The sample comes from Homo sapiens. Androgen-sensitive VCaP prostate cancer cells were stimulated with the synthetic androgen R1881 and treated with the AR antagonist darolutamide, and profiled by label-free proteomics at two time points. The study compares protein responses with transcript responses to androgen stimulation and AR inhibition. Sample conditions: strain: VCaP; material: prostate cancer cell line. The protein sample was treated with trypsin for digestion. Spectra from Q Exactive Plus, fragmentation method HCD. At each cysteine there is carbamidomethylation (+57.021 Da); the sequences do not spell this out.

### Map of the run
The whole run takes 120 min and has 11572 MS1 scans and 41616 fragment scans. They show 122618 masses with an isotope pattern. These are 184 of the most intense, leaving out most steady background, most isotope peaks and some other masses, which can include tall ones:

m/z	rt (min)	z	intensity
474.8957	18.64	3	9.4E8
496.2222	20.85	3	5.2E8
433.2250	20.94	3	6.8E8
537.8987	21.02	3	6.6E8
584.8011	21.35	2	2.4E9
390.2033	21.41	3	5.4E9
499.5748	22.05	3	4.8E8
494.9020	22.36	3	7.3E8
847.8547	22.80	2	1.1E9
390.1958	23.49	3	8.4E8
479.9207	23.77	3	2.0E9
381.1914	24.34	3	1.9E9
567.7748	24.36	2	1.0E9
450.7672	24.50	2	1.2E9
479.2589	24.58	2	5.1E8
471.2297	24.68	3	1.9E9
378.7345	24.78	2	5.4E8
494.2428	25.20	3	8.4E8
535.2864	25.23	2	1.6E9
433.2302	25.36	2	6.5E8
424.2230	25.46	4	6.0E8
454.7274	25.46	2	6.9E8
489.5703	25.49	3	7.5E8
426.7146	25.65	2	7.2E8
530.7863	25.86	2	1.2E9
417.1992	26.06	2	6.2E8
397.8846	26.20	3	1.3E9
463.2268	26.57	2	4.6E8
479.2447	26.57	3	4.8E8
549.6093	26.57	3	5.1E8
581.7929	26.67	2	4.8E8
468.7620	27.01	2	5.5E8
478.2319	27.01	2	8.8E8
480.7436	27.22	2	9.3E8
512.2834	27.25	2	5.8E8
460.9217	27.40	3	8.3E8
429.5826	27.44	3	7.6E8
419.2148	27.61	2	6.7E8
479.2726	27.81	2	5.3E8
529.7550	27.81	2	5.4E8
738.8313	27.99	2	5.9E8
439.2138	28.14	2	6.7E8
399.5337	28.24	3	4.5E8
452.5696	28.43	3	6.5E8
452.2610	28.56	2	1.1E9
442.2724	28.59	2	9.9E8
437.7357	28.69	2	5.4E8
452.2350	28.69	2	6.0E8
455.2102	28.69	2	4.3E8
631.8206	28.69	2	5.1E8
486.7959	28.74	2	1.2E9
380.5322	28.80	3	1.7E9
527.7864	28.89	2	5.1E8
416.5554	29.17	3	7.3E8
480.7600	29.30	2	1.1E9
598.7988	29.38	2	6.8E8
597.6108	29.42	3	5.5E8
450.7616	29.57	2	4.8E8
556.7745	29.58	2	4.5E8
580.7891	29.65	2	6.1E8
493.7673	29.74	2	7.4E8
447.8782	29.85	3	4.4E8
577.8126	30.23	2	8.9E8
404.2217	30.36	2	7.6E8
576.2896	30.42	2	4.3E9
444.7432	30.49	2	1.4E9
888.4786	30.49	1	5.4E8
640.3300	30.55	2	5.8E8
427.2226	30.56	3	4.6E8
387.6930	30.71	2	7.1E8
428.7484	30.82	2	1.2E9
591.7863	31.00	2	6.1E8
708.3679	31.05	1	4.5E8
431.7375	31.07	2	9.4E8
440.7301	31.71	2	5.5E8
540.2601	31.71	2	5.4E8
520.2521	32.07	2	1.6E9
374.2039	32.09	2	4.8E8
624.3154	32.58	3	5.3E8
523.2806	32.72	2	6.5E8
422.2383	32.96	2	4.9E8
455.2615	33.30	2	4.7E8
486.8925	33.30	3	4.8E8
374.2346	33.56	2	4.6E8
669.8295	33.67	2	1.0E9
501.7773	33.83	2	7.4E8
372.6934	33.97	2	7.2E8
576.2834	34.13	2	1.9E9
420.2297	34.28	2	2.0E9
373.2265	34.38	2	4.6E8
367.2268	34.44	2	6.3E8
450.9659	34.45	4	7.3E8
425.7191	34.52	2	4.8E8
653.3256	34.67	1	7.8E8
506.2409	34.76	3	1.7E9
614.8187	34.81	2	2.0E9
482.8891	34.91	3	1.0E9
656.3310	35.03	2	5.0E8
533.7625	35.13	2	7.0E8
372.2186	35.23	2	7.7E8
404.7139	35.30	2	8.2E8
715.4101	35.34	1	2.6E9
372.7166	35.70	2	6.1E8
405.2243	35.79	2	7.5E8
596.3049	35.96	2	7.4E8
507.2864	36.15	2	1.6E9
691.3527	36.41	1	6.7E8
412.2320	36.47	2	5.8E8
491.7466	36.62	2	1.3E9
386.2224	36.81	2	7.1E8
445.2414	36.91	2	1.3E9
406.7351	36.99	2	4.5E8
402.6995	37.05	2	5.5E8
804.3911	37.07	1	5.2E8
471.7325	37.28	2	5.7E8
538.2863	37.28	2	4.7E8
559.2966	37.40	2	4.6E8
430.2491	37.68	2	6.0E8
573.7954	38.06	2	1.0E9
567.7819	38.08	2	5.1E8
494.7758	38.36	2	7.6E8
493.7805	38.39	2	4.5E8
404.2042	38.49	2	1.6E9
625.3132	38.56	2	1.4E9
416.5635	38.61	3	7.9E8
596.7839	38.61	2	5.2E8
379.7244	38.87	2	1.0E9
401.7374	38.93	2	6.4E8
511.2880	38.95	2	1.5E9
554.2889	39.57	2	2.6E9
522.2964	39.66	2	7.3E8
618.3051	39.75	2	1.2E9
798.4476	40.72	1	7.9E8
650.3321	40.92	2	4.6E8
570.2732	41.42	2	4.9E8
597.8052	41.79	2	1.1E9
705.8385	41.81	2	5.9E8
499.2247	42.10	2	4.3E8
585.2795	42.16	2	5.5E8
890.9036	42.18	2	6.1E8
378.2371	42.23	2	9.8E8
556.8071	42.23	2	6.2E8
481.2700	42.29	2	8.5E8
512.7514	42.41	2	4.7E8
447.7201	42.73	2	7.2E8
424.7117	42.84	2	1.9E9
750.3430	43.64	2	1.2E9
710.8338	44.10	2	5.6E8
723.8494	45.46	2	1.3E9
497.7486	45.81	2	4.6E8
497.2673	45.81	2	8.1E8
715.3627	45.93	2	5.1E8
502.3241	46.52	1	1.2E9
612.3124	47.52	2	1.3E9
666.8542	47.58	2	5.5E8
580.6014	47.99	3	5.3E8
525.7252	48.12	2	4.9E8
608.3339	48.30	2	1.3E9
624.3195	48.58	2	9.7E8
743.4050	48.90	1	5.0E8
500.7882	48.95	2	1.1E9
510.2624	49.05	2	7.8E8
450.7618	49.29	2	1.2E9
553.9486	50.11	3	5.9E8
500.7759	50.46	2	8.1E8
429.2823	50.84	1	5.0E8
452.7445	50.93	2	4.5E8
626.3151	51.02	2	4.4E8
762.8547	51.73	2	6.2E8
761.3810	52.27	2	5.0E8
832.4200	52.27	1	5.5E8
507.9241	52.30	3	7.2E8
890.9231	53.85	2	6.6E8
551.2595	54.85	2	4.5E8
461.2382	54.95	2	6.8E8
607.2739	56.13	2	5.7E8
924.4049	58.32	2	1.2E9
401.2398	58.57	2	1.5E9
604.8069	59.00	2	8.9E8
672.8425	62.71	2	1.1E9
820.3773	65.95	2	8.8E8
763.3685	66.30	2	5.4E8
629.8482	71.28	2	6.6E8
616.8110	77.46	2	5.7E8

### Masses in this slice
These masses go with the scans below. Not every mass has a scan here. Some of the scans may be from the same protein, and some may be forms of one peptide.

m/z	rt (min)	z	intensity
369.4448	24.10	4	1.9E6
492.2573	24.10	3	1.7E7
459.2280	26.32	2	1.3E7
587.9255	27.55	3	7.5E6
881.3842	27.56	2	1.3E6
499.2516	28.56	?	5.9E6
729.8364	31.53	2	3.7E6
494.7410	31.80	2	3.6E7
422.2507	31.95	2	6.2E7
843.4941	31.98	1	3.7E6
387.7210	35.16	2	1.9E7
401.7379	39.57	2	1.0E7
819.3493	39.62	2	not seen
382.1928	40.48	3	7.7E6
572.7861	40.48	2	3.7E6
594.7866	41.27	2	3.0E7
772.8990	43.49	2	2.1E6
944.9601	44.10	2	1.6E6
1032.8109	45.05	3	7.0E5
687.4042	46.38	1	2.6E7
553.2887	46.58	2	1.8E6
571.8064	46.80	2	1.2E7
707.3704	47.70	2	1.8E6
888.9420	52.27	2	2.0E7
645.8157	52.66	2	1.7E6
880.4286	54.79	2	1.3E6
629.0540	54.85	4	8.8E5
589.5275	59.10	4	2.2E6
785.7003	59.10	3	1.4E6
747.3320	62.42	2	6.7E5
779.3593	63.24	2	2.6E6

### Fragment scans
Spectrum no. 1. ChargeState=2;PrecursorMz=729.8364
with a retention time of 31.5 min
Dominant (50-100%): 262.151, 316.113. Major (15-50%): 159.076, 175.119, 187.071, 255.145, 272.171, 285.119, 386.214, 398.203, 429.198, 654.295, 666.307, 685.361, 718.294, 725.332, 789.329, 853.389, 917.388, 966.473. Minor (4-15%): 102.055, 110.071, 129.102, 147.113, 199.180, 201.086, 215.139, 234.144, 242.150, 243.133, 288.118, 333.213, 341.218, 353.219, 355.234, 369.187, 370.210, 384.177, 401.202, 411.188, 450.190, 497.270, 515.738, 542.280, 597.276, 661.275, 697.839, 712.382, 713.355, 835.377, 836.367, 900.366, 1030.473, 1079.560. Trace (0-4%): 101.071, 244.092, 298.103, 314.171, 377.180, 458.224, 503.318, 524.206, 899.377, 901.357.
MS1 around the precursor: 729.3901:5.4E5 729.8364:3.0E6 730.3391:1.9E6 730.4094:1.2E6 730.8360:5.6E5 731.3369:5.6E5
Sequences that fit:
1. DAELIQAGHM(ox)DSR (high)
Fragment ions:
316.113,b3
262.151,y2
429.198,b4
187.071,b2
853.389,y8-CH4SO
725.332,y7-CH4SO
917.388,y8
789.329,y7
966.473,y9-CH4SO
654.295,y6-CH4SO
718.294,y6
175.119,y1
159.076,a2
1030.473,y9
243.133,EL internal
215.139,EL-CO internal
900.366,y8-NH3
102.055,imm(E)
542.280,b5
370.210,IQAG internal
1079.560,y10-CH4SO
597.276,y5-CH4SO
450.190,y8-H2O 2+
242.150,IQ internal
515.738,y9 2+
401.202,a4
288.118,a3
697.839,prec-CH4SO 2+
110.071,imm(H)
661.275,y5
411.188,b4-H2O
355.234,LIQ internal
201.086,AE internal
298.103,b3-H2O
101.071,imm(Q)
377.180,y3
314.171,AEL internal
899.377,y8-H2O

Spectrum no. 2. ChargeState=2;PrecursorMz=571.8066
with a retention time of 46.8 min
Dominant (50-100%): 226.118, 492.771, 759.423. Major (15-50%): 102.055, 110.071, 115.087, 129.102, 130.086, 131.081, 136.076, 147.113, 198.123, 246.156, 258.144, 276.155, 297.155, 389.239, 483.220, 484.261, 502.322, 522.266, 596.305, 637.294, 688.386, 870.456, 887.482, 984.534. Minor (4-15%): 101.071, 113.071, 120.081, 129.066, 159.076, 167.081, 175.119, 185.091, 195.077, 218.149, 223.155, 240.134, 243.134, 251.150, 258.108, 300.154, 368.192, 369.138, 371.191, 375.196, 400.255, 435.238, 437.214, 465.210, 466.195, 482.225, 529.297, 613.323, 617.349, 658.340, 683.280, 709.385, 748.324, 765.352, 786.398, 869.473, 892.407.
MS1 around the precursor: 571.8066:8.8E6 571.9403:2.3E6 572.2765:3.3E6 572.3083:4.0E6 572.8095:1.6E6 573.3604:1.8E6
Sequences that fit:
1. ASPQAADLLEK (high)
Fragment ions:
759.423,y7
492.771,y9 2+
226.118,PQ internal
147.113,y1
870.456,y8-NH3
484.261,y9-NH3 2+
129.102,y1-H2O
688.386,y6
887.482,y8
502.322,y4
198.123,PQ-CO internal
258.144,y2-H2O
276.155,y2
130.086,y1-NH3
297.155,PQA internal
483.220,PQAAD internal
984.534,y9
389.239,y3
131.081,a2
596.305,PQAADL internal
102.055,imm(E)
101.071,imm(Q)
435.238,y8-H2O 2+
159.076,b2
371.191,AADL internal
617.349,y5
258.108,AAD internal
869.473,y8-H2O
167.081,SP-H2O internal
437.214,b5-H2O
300.154,ADL internal
368.192,PQAA internal
185.091,SP internal
243.134,LE internal
Probably mixed in: KSLAEEQYQDFEAR (3+), giving y1 175.119, y2 246.156, y3 375.196, b4 400.255, y4 522.266, b5 529.297, y5 637.294, b6 658.340, y6 765.352, b7 786.398

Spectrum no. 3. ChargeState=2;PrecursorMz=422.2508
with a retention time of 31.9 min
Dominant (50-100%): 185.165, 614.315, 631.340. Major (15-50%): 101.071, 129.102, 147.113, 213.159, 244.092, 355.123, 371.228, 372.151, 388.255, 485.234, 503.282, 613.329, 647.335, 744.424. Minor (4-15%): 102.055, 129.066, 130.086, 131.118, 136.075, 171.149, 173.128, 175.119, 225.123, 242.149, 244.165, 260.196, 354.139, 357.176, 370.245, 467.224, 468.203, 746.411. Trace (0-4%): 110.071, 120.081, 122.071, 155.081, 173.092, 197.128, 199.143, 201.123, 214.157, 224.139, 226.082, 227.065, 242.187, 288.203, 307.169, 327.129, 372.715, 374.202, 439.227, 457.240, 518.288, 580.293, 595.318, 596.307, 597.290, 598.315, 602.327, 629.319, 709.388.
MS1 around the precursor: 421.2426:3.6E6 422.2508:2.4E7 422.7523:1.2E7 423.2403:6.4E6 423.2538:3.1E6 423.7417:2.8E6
Sequences that fit:
1. VLQDQLK (high)
Fragment ions:
185.165,a2
631.340,y5
614.315,y5-NH3
744.424,y6
503.282,y4
613.329,y5-H2O
372.151,QDQ internal
101.071,imm(Q)
244.092,QD internal
147.113,y1
213.159,b2
129.102,y1-H2O
371.228,y3-NH3
485.234,LQDQ internal
388.255,y3
242.149,LQ internal
260.196,y2
370.245,y3-H2O
130.086,y1-NH3
357.176,LQD internal
307.169,y5-H2O 2+
242.187,y2-H2O
214.157,LQ-CO internal
372.715,y6 2+

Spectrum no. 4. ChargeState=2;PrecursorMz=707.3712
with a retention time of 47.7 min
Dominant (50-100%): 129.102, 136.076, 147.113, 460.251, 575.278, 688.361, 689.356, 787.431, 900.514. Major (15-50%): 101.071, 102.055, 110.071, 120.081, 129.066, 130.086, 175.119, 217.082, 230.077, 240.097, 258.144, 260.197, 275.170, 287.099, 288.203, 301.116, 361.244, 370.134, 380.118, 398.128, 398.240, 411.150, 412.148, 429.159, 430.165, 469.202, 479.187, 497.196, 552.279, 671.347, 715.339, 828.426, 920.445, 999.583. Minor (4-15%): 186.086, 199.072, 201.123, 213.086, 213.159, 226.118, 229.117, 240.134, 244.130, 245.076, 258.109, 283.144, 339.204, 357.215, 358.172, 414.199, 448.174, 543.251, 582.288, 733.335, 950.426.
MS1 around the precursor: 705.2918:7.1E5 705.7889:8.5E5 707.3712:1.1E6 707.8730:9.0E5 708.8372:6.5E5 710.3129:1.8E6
Sequences that fit:
1. GAGN(deam)NVLVIDGQQK (fairly high)
Fragment ions:
129.102,y1-H2O
688.361,y6
900.514,y8
787.431,y7
460.251,y4
147.113,y1
575.278,y5
129.066,b2
101.071,a2
999.583,y9
258.144,y2-NH3
287.099,GN(deam)N internal
130.086,y1-NH3
275.170,y2
497.196,b6-NH3
398.128,b5-NH3
301.116,b4
414.199,IDGQ internal
186.086,b3

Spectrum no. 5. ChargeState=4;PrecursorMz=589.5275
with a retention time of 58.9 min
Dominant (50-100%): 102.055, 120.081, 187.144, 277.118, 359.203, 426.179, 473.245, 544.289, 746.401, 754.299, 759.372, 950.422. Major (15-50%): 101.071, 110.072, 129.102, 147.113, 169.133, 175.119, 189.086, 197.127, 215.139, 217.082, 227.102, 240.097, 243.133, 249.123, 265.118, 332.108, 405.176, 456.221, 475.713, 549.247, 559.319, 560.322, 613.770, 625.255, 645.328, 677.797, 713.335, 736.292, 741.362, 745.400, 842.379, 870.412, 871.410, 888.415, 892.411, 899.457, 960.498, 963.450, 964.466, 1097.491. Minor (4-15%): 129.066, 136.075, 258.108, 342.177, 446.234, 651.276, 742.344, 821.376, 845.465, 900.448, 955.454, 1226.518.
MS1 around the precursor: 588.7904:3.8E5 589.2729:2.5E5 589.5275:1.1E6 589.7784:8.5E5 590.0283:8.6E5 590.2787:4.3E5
Sequences that fit:
1. KHEDDEPVFEQIENTANPSR (high)
Fragment ions:
473.245,y4
120.081,imm(F)
426.179,b7 2+
359.203,y3
759.372,y7
102.055,imm(E)
950.422,b8
277.118,FE internal
754.299,b6
215.139,IE-CO internal
175.119,y1
405.176,FEQ internal
243.133,IE internal
888.415,y8
645.328,y6
101.071,imm(Q)
169.133,PV-CO internal
249.123,FE-CO internal
613.770,b10 2+
625.255,b5
197.127,PV internal
227.102,EP internal
110.072,imm(H)
549.247,b9 2+
741.362,y7-H2O
870.412,y8-H2O
240.097,EQ-H2O internal
1097.491,b9
736.292,b6-H2O
475.713,b8 2+
456.221,y4-NH3
677.797,b11 2+
342.177,y3-NH3
742.344,y7-NH3
258.108,EQ internal
1226.518,b10
Probably mixed in: SEDVWLEAAR (2+), giving b2 217.082, b3 332.108, y4 446.234, y5 559.319, y6 745.400

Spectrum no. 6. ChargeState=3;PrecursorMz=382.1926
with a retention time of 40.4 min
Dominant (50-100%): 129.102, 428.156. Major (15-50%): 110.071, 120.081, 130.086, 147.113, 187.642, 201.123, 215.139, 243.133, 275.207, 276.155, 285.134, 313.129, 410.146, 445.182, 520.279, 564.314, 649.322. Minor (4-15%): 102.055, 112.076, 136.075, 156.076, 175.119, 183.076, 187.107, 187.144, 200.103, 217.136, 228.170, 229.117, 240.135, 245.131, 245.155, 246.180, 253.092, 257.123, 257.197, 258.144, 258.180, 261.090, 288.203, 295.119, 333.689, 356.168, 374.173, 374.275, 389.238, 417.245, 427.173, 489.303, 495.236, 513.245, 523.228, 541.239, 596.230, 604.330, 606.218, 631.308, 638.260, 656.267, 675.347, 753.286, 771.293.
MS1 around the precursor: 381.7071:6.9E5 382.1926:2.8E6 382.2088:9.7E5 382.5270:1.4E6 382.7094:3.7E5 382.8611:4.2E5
Sequences that fit:
1. (fo)-FHDIDDVKK (fairly high)
Fragment ions:
129.102,y1-H2O
428.156,b3
187.642,y3 2+
110.071,imm(H)
147.113,y1
275.207,y2
130.086,y1-NH3
313.129,b2
201.123,DI-CO internal
120.081,imm(F)
410.146,b3-H2O
285.134,a2
604.330,y5
541.239,b4
374.275,y3
489.303,y4
656.267,b5
295.119,b2-H2O
253.092,HD internal
257.197,y2-H2O
771.293,b6
753.286,b6-H2O
228.170,VK internal
258.180,y2-NH3
245.155,y4 2+
638.260,b5-H2O
513.245,a4
523.228,b4-H2O
229.117,DI internal

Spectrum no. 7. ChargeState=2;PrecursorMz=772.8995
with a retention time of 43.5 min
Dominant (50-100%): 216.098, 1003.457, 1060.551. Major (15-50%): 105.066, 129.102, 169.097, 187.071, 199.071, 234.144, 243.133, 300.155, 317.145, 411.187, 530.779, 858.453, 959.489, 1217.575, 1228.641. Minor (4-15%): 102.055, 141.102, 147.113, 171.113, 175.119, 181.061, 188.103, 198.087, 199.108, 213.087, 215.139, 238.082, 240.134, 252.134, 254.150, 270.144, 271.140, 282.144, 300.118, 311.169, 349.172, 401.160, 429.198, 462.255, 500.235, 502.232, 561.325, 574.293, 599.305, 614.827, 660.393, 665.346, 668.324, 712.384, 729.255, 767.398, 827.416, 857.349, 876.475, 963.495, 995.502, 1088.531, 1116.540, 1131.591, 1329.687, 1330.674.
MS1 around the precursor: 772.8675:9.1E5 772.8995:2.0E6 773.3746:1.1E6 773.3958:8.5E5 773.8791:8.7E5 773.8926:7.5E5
Sequences that fit:
1. SQTPAPSSEVVLDSK (fairly high)
Fragment ions:
216.098,b2
1060.551,y10
1228.641,y12
530.779,y10 2+
317.145,b3
234.144,y2
129.102,y1-H2O
199.071,b2-NH3
858.453,y8-H2O
169.097,PA internal
102.055,imm(E)
141.102,PA-CO internal
462.255,y4
252.134,TPA-H2O internal
147.113,y1
270.144,TPA internal
198.087,b2-H2O
561.325,y5
300.118,b3-NH3
500.235,PSSEV internal
599.305,PSSEVV internal
1131.591,y11
188.103,a2
199.108,TP internal
963.495,y9
876.475,y8
665.346,y13 2+
171.113,TP-CO internal
349.172,y3
1329.687,y13
614.827,y12 2+
660.393,y6
Probably mixed in: NTIEETGNLAEQAR (2+), giving y1 175.119, y5 574.293, y9 959.489, y10 1088.531, y11 1217.575

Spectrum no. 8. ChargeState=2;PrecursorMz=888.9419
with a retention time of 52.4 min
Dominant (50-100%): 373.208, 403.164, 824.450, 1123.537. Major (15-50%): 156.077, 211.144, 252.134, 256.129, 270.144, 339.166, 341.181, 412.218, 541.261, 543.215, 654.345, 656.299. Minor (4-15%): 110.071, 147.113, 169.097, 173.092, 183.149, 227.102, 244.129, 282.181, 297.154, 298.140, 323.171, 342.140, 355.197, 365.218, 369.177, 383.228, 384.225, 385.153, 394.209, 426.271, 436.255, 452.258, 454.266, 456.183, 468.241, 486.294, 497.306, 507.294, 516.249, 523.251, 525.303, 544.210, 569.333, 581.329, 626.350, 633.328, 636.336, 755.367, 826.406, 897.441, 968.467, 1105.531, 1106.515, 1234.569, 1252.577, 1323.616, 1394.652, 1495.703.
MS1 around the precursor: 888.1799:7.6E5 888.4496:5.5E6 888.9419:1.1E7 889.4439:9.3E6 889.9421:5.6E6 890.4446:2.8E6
Sequences that fit:
1. LPATAAEPEAAVISNGEH (high)
Fragment ions:
1123.537,y11
156.077,y1
543.215,y5
541.261,PATAAE internal
656.299,y6
252.134,PAT-H2O internal
270.144,PAT internal
412.218,PATAA internal
211.144,b2
341.181,PATA internal
654.345,b7
183.149,a2
1323.616,y13
468.241,PEAAV internal
383.228,b4
755.367,y7
110.071,imm(H)
282.181,b3
342.140,y3
1106.515,y11-NH3
454.266,b5
525.303,b6
365.218,b4-H2O
456.183,y4
426.271,a5
436.255,b5-H2O
1252.577,y12
826.406,y8
897.441,y9
497.306,a6
369.177,AAEP internal
636.336,b7-H2O
581.329,PEAAVI internal
1394.652,y14
626.350,a7
244.129,ATA internal
298.140,AEP internal
1234.569,y12-H2O
1105.531,y11-H2O
507.294,b6-H2O
1495.703,y15

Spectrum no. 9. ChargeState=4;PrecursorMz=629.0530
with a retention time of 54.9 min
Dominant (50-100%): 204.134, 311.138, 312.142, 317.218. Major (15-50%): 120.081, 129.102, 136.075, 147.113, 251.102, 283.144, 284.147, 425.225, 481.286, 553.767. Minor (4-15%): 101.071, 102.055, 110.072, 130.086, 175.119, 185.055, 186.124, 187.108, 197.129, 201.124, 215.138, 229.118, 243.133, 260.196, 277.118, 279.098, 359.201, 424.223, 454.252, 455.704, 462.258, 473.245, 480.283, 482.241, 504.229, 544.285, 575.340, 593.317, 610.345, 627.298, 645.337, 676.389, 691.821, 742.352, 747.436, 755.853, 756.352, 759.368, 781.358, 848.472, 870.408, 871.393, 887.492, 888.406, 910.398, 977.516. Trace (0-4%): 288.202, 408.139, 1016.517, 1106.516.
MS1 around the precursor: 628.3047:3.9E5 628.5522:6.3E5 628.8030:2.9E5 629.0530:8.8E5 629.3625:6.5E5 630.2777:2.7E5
Sequences that fit:
1. RKHEDDEPVFEQIENTANPSR at M+2 (high)
Fragment ions:
120.081,imm(F)
553.767,b9 2+
759.368,y7
175.119,y1
627.298,b10 2+
888.406,y8
102.055,imm(E)
359.201,y3
544.285,y5
691.821,b11 2+
756.352,b12 2+ isotope
473.245,y4
504.229,b8 2+
755.853,b12 2+
110.072,imm(H)
910.398,b7
871.393,y8-NH3
645.337,y6
742.352,y7-NH3
870.408,y8-H2O
101.071,imm(Q)
781.358,b6
455.704,b7 2+
1106.516,b9

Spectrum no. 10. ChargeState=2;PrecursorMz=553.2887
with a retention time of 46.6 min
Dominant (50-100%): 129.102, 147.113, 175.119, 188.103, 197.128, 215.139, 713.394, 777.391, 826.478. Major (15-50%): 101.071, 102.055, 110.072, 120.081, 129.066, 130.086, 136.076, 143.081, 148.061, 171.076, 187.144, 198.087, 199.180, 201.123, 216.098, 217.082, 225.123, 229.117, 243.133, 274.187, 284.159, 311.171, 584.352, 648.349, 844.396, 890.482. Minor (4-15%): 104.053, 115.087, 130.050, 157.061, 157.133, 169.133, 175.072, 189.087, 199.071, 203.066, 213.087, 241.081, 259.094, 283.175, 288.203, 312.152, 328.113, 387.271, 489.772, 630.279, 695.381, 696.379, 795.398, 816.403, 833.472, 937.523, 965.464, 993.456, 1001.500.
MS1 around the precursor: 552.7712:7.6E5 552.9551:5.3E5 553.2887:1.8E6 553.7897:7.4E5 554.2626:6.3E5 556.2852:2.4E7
Sequences that fit:
1. NTLENM(ox)LVR (high)
Fragment ions:
713.394,y6-CH4SO
826.478,y7-CH4SO
175.119,y1
777.391,y6
188.103,a2
584.352,y5-CH4SO
102.055,imm(E)
216.098,b2
648.349,y5
890.482,y7
198.087,b2-H2O
274.187,y2
311.171,b3-H2O
199.071,b2-NH3
387.271,y3
312.152,b3-NH3
104.053,imm(M)

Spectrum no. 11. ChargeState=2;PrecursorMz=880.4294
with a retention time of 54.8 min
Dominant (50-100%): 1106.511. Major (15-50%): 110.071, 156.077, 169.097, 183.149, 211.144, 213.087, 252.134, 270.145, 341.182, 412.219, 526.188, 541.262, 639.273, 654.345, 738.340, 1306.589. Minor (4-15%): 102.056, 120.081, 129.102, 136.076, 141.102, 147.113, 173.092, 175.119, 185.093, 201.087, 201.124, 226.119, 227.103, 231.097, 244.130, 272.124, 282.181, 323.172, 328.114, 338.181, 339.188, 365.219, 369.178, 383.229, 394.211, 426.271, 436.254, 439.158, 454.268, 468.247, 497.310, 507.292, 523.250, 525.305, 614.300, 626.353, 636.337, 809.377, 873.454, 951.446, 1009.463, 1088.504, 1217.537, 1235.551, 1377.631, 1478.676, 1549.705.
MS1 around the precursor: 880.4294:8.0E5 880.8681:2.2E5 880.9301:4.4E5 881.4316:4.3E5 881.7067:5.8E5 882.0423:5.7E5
Relative to scan 8, this peptide measures about 17.03 Da lighter. Shared peaks include scan 8's b2, b3, b4, b5, b6, b7 and y1. Moved by the same mass: that scan's y4 to 439.158, y5 to 526.188, y6 to 639.273, y7 to 738.340, y8 to 809.377.
Sequences that fit:
1. LPATAAEPEAAVISN(-nh3)GEH (medium)
Fragment ions:
1106.511,y11
526.188,y5
639.273,y6
156.077,y1
270.145,PAT internal
211.144,b2
541.262,PATAAE internal
412.219,PATAA internal
252.134,PAT-H2O internal
738.340,y7
1306.589,y13
169.097,PA internal
654.345,b7
341.182,PATA internal
110.071,imm(H)
183.149,a2
383.229,b4
809.377,y8
1217.537,y12-H2O
468.247,PEAAV internal
1377.631,y14
282.181,b3
244.130,ATA internal
365.219,b4-H2O
439.158,y4
369.178,AAEP internal
626.353,a7
454.268,b5
226.119,ATA-H2O internal
1235.551,y12
525.305,b6
636.337,b7-H2O
1009.463,y10
436.254,b5-H2O
1478.676,y15
1549.705,y16
141.102,PA-CO internal
102.056,imm(E)
227.103,EP internal
201.124,IS internal
497.310,a6
426.271,a5
201.087,AE internal
1088.504,y11-H2O
272.124,AAE internal
173.092,AT internal
507.292,b6-H2O

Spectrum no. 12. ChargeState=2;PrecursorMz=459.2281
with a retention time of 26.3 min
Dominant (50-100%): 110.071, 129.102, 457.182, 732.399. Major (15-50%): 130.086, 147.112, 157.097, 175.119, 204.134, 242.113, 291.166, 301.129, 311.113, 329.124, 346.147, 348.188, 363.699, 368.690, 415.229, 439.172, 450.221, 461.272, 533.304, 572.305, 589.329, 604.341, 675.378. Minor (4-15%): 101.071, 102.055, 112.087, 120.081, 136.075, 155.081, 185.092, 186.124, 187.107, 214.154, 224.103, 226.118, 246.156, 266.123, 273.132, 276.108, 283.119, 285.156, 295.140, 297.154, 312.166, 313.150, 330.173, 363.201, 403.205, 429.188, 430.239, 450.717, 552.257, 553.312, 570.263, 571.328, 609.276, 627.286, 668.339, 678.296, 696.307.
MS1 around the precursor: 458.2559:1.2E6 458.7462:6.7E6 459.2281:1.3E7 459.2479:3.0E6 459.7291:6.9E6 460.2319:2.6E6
Sequences that fit:
1. (fo)-YHQIGSGK (fairly high)
Fragment ions:
110.071,imm(H)
129.102,y1-H2O
457.182,b3
329.124,b2
348.188,y4
572.305,y6-NH3
147.112,y1
130.086,y1-NH3
301.129,a2
311.113,b2-H2O
450.221,prec-H2O 2+
204.134,y2
461.272,y5
439.172,b3-H2O
291.166,y3
363.699,y7 2+
589.329,y6
186.124,y2-H2O
136.075,imm(Y)
450.717,prec-NH3 2+
429.188,a3
552.257,b4-H2O
570.263,b4
627.286,b5
101.071,imm(Q)
330.173,y4-H2O
696.307,b6-H2O
609.276,b5-H2O
187.107,y2-NH3
266.123,HQ internal

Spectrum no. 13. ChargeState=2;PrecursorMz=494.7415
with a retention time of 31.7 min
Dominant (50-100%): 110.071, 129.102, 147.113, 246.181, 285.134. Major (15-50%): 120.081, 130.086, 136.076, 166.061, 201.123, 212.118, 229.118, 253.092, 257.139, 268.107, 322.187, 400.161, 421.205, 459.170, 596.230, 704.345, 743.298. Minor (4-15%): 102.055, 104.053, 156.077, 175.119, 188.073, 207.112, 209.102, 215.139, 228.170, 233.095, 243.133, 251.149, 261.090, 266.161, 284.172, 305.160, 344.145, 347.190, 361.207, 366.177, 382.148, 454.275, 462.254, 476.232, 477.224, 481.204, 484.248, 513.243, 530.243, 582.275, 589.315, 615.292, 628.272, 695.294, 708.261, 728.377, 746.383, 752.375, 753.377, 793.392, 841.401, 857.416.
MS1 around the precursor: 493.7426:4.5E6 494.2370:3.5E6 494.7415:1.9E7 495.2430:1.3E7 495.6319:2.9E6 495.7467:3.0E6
Sequences that fit:
1. FHDIDDVK (high)
Fragment ions:
285.134,b2
246.181,y2
147.113,y1
129.102,y1-H2O
110.071,imm(H)
130.086,y1-NH3
704.345,y6
400.161,b3
120.081,imm(F)
257.139,a2
421.205,y7 2+
253.092,HD internal
743.298,b6
459.170,DIDD internal
229.118,DI internal
201.123,DI-CO internal
589.315,y5
361.207,y3
344.145,DID internal
228.170,y2-H2O
476.232,y4
628.272,b5
481.204,HDID internal
513.243,b4
382.148,b3-H2O
841.401,y7
366.177,HDI internal

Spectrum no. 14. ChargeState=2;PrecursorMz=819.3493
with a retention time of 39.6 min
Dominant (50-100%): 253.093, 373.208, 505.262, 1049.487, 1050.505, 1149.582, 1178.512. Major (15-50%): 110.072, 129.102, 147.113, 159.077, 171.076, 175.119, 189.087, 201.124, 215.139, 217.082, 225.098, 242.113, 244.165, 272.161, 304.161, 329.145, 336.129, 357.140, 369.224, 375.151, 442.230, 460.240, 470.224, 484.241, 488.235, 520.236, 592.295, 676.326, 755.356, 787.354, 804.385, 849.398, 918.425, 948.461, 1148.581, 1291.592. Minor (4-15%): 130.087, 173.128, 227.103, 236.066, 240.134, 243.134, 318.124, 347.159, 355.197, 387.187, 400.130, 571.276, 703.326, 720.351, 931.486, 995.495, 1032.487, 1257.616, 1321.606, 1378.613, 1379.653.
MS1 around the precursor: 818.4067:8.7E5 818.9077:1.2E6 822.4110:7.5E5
Sequences that fit:
1. DHM(ox)QDSFLM(ox)QPEK (fairly high)
Fragment ions:
253.093,b2
373.208,y3
129.102,y1-H2O
225.098,a2
787.354,prec-CH4SO 2+
147.113,y1
336.129,b3-CH4SO
110.072,imm(H)
484.241,y4-NH3
400.130,b3
1321.606,y11-CH4SO
130.087,y1-NH3
995.495,y8
355.197,y3-H2O
931.486,y8-CH4SO

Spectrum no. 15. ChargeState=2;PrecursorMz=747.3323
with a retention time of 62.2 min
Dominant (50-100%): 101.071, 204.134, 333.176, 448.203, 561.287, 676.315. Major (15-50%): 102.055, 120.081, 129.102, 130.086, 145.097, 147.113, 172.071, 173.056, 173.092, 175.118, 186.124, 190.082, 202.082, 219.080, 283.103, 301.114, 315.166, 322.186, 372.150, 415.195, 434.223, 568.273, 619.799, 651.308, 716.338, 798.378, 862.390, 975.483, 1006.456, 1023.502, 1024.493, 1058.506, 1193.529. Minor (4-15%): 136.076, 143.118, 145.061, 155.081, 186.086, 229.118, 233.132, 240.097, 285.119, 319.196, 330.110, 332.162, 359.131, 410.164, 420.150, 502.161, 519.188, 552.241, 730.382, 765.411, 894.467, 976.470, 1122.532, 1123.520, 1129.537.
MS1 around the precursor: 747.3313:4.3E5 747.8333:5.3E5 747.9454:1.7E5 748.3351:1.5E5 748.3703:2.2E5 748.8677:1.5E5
Sequences that fit:
1. DGQAM(ox)LWDLN(deam)EGK (high)
Fragment ions:
448.203,y4
204.134,y2
101.071,imm(Q)
561.287,y5
333.176,y3
676.315,y6
301.114,b3
862.390,y7
129.102,y1-H2O
173.056,b2
315.166,y3-H2O
147.113,y1
975.483,y8
372.150,b4
186.124,y2-H2O
283.103,b3-H2O
102.055,imm(E)
219.080,AM(ox) internal
415.195,LWD internal
130.086,y1-NH3
568.273,b6-CH4SO
186.086,GQ internal
502.161,b5-NH3
332.162,AM(ox)L internal
229.118,DL internal
519.188,b5
145.061,a2

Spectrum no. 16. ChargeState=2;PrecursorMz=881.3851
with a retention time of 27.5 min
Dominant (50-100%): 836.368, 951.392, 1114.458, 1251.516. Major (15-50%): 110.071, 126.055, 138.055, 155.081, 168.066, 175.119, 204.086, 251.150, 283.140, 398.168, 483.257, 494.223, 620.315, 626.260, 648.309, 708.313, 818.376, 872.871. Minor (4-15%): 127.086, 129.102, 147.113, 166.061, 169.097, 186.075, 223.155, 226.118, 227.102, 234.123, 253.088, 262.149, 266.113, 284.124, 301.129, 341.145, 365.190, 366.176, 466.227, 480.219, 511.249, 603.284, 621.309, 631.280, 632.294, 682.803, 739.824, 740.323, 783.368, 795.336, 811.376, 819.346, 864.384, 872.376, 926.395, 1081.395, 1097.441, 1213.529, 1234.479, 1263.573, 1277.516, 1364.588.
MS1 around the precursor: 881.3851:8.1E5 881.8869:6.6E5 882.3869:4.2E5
Sequences that fit:
1. GPENLHYDQGCQTSR (high)
Fragment ions:
1114.458,y9
1251.516,y10
836.368,y7
951.392,y8
251.150,LH internal
648.309,b6
110.071,imm(H)
626.260,y10 2+
872.871,prec-NH3 2+
708.313,y6
175.119,y1
398.168,b4
620.315,a6
494.223,b5-NH3
155.081,b2
483.257,a5
811.376,b7
127.086,a2
1364.588,y11
819.346,y7-NH3
511.249,b5
266.113,b3-H2O
631.280,b6-NH3
284.124,b3
227.102,PE internal
365.190,NLH internal
926.395,b8
740.323,y12 2+ isotope
223.155,LH-CO internal
1234.479,y10-NH3
872.376,prec-H2O 2+
682.803,y11 2+
341.145,PEN internal
1097.441,y9-NH3
262.149,y2
739.824,y12 2+
301.129,HY internal
795.336,y13-H2O 2+

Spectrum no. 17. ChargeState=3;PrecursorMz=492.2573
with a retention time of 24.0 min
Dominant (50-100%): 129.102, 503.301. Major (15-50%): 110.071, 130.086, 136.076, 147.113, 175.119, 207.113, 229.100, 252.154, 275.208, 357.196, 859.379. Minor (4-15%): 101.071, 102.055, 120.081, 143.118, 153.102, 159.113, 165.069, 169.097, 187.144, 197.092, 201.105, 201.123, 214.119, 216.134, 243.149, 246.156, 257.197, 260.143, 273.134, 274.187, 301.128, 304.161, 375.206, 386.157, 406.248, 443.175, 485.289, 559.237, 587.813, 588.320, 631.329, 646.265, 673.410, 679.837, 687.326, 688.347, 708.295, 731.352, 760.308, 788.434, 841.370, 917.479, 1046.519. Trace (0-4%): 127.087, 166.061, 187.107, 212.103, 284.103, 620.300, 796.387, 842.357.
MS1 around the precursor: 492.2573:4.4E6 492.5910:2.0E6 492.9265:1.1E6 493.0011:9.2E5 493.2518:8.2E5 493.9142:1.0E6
Sequences that fit:
1. VNSKEEN(deam)GIPMKK (high)
Fragment ions:
129.102,y1-H2O
503.301,y4
275.208,y2
147.113,y1
252.154,y4 2+
130.086,y1-NH3
357.196,PMK internal
859.379,b8
406.248,y3
688.347,y12 2+
1046.519,y9
257.197,y2-H2O
102.055,imm(E)
214.119,b2
687.326,b6
673.410,y6
917.479,y8
631.329,y11 2+
841.370,b8-H2O
679.837,y12-NH3 2+
197.092,b2-NH3
788.434,y7
485.289,y4-H2O
587.813,y10 2+
842.357,b8-NH3

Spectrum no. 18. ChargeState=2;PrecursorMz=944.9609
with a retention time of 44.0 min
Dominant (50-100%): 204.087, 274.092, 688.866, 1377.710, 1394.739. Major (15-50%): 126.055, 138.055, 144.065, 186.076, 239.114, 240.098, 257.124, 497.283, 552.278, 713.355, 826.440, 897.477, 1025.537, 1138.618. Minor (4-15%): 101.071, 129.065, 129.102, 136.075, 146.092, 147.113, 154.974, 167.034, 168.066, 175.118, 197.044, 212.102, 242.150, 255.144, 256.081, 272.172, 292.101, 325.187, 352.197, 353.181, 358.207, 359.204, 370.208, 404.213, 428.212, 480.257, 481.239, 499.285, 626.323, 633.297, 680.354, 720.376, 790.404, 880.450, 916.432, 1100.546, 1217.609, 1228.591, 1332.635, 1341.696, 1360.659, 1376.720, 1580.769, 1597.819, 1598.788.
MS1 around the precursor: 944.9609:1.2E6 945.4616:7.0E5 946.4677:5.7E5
Sequences that fit:
1. QQLQALS(O-HexNAc1NeuAc1)EPQPR (fairly high)
Fragment ions:
1394.739,Y0
204.087,HexNAc oxonium
274.092,NeuAc-H2O oxonium
186.076,HexNAc-H2O oxonium
497.283,y4
713.355,y6
552.278,b5-NH3
897.477,y8
138.055,HexNAc fragment oxonium
257.124,b2
144.065,HexNAc fragment oxonium
1138.618,y10
240.098,b2-NH3
239.114,b2-H2O
1025.537,y9
826.440,y7
353.181,b3-NH3
292.101,NeuAc oxonium
1597.819,Y1
242.150,QL internal
370.208,b3
272.172,y2
168.066,HexNAc-2H2O oxonium
480.257,b4-H2O
481.239,b4-NH3
626.323,y5
101.071,a1
175.118,y1
352.197,b3-H2O
255.144,y2-NH3
880.450,b8-H2O

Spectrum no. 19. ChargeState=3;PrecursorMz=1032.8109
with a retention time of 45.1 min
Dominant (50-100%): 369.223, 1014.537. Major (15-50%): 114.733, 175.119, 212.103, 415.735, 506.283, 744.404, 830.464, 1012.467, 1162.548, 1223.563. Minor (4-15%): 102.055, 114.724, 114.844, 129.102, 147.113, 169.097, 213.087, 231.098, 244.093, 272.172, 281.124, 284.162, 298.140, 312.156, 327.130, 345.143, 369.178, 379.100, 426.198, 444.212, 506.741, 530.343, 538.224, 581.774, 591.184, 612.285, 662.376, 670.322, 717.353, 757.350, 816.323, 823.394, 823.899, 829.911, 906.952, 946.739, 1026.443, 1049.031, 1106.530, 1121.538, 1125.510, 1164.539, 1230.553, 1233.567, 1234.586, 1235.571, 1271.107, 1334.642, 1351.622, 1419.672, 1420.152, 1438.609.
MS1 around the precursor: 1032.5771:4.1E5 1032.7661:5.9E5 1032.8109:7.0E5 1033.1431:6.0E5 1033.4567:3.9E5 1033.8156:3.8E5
Sequences that fit:
1. EEPAEAEEDRQPGPPLGAPNPSASGPPEDR (fairly high)
Fragment ions:
175.119,y1
1012.467,y10
1223.563,y12
1162.548,y23-NH3 2+
829.911,y17 2+
1233.567,b25-H2O 2+
298.140,y5-H2O 2+
538.224,b5-H2O
757.350,y7
1271.107,y25 2+
506.741,y10 2+
1351.622,y14
1438.609,b13
369.178,PAEA internal
102.055,a1
906.952,y19 2+
612.285,y12 2+
1106.530,y22 2+
1235.571,y24 2+
1419.672,y28 2+
670.322,y6
231.098,a2
1049.031,y21 2+

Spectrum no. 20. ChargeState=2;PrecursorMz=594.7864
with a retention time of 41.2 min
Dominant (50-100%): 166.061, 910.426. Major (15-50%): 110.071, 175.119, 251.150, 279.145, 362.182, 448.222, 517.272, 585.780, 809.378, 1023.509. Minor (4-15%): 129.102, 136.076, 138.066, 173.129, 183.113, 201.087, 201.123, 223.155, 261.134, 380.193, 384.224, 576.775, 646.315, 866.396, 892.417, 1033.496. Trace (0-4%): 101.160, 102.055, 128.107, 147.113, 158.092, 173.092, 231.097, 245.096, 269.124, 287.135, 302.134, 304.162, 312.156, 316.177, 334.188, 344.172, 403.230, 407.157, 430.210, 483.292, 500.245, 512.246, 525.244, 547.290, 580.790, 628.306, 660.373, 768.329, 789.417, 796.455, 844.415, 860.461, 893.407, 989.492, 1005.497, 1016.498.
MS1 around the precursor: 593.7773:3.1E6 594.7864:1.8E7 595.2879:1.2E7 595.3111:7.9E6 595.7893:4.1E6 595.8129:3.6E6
Sequences that fit:
1. (fo)-HLTYENVER (fairly high)
Fragment ions:
166.061,b1
910.426,y7
110.071,imm(H)
809.378,y6
175.119,y1
279.145,b2
251.150,a2
585.780,prec-H2O 2+
1023.509,y8
362.182,b3-H2O
517.272,y4
261.134,b2-H2O
646.315,y5
138.066,a1
380.193,b3
136.076,imm(Y)
892.417,y7-H2O
102.055,imm(E)
893.407,y7-NH3
500.245,y4-NH3
287.135,y2-NH3
304.162,y2
158.092,y1-NH3
403.230,y3
1005.497,y8-H2O
407.157,YEN internal
525.244,b4-H2O
768.329,b6-H2O
628.306,y5-H2O

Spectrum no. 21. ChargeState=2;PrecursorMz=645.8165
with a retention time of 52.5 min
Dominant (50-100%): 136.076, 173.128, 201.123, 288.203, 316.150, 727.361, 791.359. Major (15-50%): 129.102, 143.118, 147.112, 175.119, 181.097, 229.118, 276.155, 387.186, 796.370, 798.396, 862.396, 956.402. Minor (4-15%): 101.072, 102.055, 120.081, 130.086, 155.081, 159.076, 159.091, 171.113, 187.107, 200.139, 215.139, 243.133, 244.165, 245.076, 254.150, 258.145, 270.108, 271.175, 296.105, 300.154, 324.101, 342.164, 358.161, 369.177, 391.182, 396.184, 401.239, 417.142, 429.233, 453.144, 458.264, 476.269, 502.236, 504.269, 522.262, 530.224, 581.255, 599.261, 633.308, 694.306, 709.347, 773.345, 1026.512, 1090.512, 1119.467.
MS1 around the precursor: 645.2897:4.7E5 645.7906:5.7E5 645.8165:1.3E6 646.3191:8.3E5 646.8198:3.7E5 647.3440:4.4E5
Sequences that fit:
1. SLDIAPGDM(ox)LDK (high)
Fragment ions:
316.150,b3
173.128,a2
791.359,y7
201.123,b2
727.361,y7-CH4SO
862.396,y8
798.396,y8-CH4SO
129.102,y1-H2O
147.112,y1
130.086,y1-NH3
396.184,y7 2+
401.239,a4
429.233,b4
1026.512,y10-CH4SO
522.262,y4
300.154,DIA internal
1090.512,y10
694.306,y6
417.142,PGDM(ox) internal
270.108,PGD internal
773.345,y7-H2O
530.224,PGDM(ox)L internal

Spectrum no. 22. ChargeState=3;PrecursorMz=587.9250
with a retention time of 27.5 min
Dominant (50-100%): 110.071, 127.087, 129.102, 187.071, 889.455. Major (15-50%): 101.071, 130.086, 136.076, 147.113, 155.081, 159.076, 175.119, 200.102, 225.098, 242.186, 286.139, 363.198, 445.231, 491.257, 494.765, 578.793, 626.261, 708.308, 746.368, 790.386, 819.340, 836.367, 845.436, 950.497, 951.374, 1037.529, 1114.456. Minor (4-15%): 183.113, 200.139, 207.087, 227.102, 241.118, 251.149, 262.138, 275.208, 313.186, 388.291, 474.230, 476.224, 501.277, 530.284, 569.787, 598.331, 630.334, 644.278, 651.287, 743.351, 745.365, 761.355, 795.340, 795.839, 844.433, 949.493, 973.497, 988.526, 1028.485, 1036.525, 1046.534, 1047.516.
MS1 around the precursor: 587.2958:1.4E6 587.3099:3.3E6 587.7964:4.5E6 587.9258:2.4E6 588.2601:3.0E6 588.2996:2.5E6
The same neutral mass as scan 16, in a different charge state and at about the same time. The peaks in common include that scan's b2, y1, y6, y7, y9 and y10 2+.
Sequences that fit:
1. GPENLHYDQGCQTSR (high)
Fragment ions:
110.071,imm(H)
127.087,a2
708.308,y6
155.081,b2
175.119,y1
1114.456,y9
491.257,y4
136.076,imm(Y)
363.198,y3
101.071,imm(Q)
626.261,y10 2+
819.340,y7-NH3
836.367,y7
651.287,y5
795.839,y13-NH3 2+
474.230,y4-NH3
795.340,y13-H2O 2+
Probably mixed in: DAVVGRPSMDK (2+), giving y1 147.113, b2 187.071, y2 262.138, b3 286.139, b6 598.331, y7 790.386, y8 889.455, y9 988.526, b10 1028.485

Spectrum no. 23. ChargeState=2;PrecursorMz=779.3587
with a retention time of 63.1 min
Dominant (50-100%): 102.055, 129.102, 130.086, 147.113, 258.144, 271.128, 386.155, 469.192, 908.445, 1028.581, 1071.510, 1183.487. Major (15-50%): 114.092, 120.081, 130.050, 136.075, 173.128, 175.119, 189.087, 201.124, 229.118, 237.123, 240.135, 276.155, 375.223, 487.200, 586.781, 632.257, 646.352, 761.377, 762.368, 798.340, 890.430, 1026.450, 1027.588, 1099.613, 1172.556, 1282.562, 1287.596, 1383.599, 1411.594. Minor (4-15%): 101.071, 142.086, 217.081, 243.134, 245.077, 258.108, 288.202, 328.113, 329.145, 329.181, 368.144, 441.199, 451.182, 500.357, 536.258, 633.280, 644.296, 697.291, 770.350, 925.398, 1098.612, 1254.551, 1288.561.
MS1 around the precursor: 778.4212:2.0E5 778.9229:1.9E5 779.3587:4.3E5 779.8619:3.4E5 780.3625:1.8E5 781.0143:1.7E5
Sequences that fit:
1. (fo)-LEDTYFDRDVEK (fairly high)
Fragment ions:
271.128,b2
147.113,y1
102.055,imm(E)
908.445,y7
1071.510,y8
129.102,y1-H2O
1183.487,b9
130.086,y1-NH3
386.155,b3
258.144,y2-H2O
469.192,b4-H2O
586.781,y9 2+
646.352,y5
487.200,b4
761.377,y6
1411.594,b11
276.155,y2
375.223,y3
1172.556,y9
201.124,VE-CO internal
136.075,imm(Y)
1282.562,b10
120.081,imm(F)
1383.599,a11
632.257,b5-H2O
189.087,DT-CO internal
114.092,a1
229.118,VE internal
890.430,y7-H2O
770.350,prec-H2O 2+
245.077,ED internal
217.081,DT internal
243.134,a2
536.258,y8 2+
697.291,b11-H2O 2+
644.296,y10 2+
368.144,b3-H2O
142.086,b1

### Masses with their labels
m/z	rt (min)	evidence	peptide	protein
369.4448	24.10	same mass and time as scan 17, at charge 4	VNSKEEN(deam)GIPMKK	PPA2
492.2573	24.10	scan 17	VNSKEEN(deam)GIPMKK	PPA2
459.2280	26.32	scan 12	(fo)-YHQIGSGK	HNRNPDL
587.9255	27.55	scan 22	GPENLHYDQGCQTSR	ZMYM2
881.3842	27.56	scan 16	GPENLHYDQGCQTSR	ZMYM2
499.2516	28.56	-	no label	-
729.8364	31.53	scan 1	DAELIQAGHM(ox)DSR	BRD8
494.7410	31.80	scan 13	FHDIDDVK	PPA2
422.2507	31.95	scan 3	VLQDQLK	GOLM1
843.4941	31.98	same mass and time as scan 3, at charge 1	VLQDQLK	GOLM1
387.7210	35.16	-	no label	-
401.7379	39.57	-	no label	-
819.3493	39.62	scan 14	DHM(ox)QDSFLM(ox)QPEK	ZMYM2
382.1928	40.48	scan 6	(fo)-FHDIDDVKK	PPA2
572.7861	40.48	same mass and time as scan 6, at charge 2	(fo)-FHDIDDVKK	PPA2
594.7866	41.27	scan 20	(fo)-HLTYENVER	RAB11A (or a close relative)
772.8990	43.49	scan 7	SQTPAPSSEVVLDSK	GOLM1
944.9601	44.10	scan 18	QQLQALS(O-HexNAc1NeuAc1)EPQPR	GOLM1
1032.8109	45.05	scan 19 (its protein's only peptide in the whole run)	EEPAEAEEDRQPGPPLGAPNPSASGPPEDR	FOXP4 (rests on one peptide)
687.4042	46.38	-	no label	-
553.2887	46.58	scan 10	NTLENM(ox)LVR	ZMYM2
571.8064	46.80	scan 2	ASPQAADLLEK	MAPK13
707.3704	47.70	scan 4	GAGN(deam)NVLVIDGQQK	ZMYM2
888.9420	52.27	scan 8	LPATAAEPEAAVISNGEH	HMGCS1
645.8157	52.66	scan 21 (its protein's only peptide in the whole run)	SLDIAPGDM(ox)LDK	OSGEPL1 (rests on one peptide)
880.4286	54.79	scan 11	LPATAAEPEAAVISN(-nh3)GEH (uncertain)	HMGCS1, if the peptide is right
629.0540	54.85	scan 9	RKHEDDEPVFEQIENTANPSR at M+2	ZMYM2
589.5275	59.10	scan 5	KHEDDEPVFEQIENTANPSR	ZMYM2
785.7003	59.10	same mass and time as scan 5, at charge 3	KHEDDEPVFEQIENTANPSR	ZMYM2
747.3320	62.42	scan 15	DGQAM(ox)LWDLN(deam)EGK	RACK1
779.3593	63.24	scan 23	(fo)-LEDTYFDRDVEK	HMGCS1

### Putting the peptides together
- Scans 3, 7 and 18: 3 peptides of Golgi membrane protein 1 (GOLM1, Q8NBJ4). These scans cover residues 119-125, 198-209 and 233-247 of its 401 residues.
- Scans 4, 5, 9, 10, 14, 16 and 22: 6 peptides of Zinc finger MYM-type protein 2 (ZMYM2, Q9UBW7). These scans cover residues 478-491, 517-529, 813-827, 1281-1301 and 1349-1357 of its 1377 residues.
- Scans 6, 13 and 17: 3 peptides of Inorganic pyrophosphatase 2, mitochondrial (PPA2, Q9H2U2). These scans cover residues 70-82 and 217-225 of its 334 residues.
- Scans 8 and 23: 2 peptides of Hydroxymethylglutaryl-CoA synthase, cytoplasmic (HMGCS1, Q01581). These scans cover residues 306-317 and 503-520 of its 520 residues. Scan 11 may belong here too.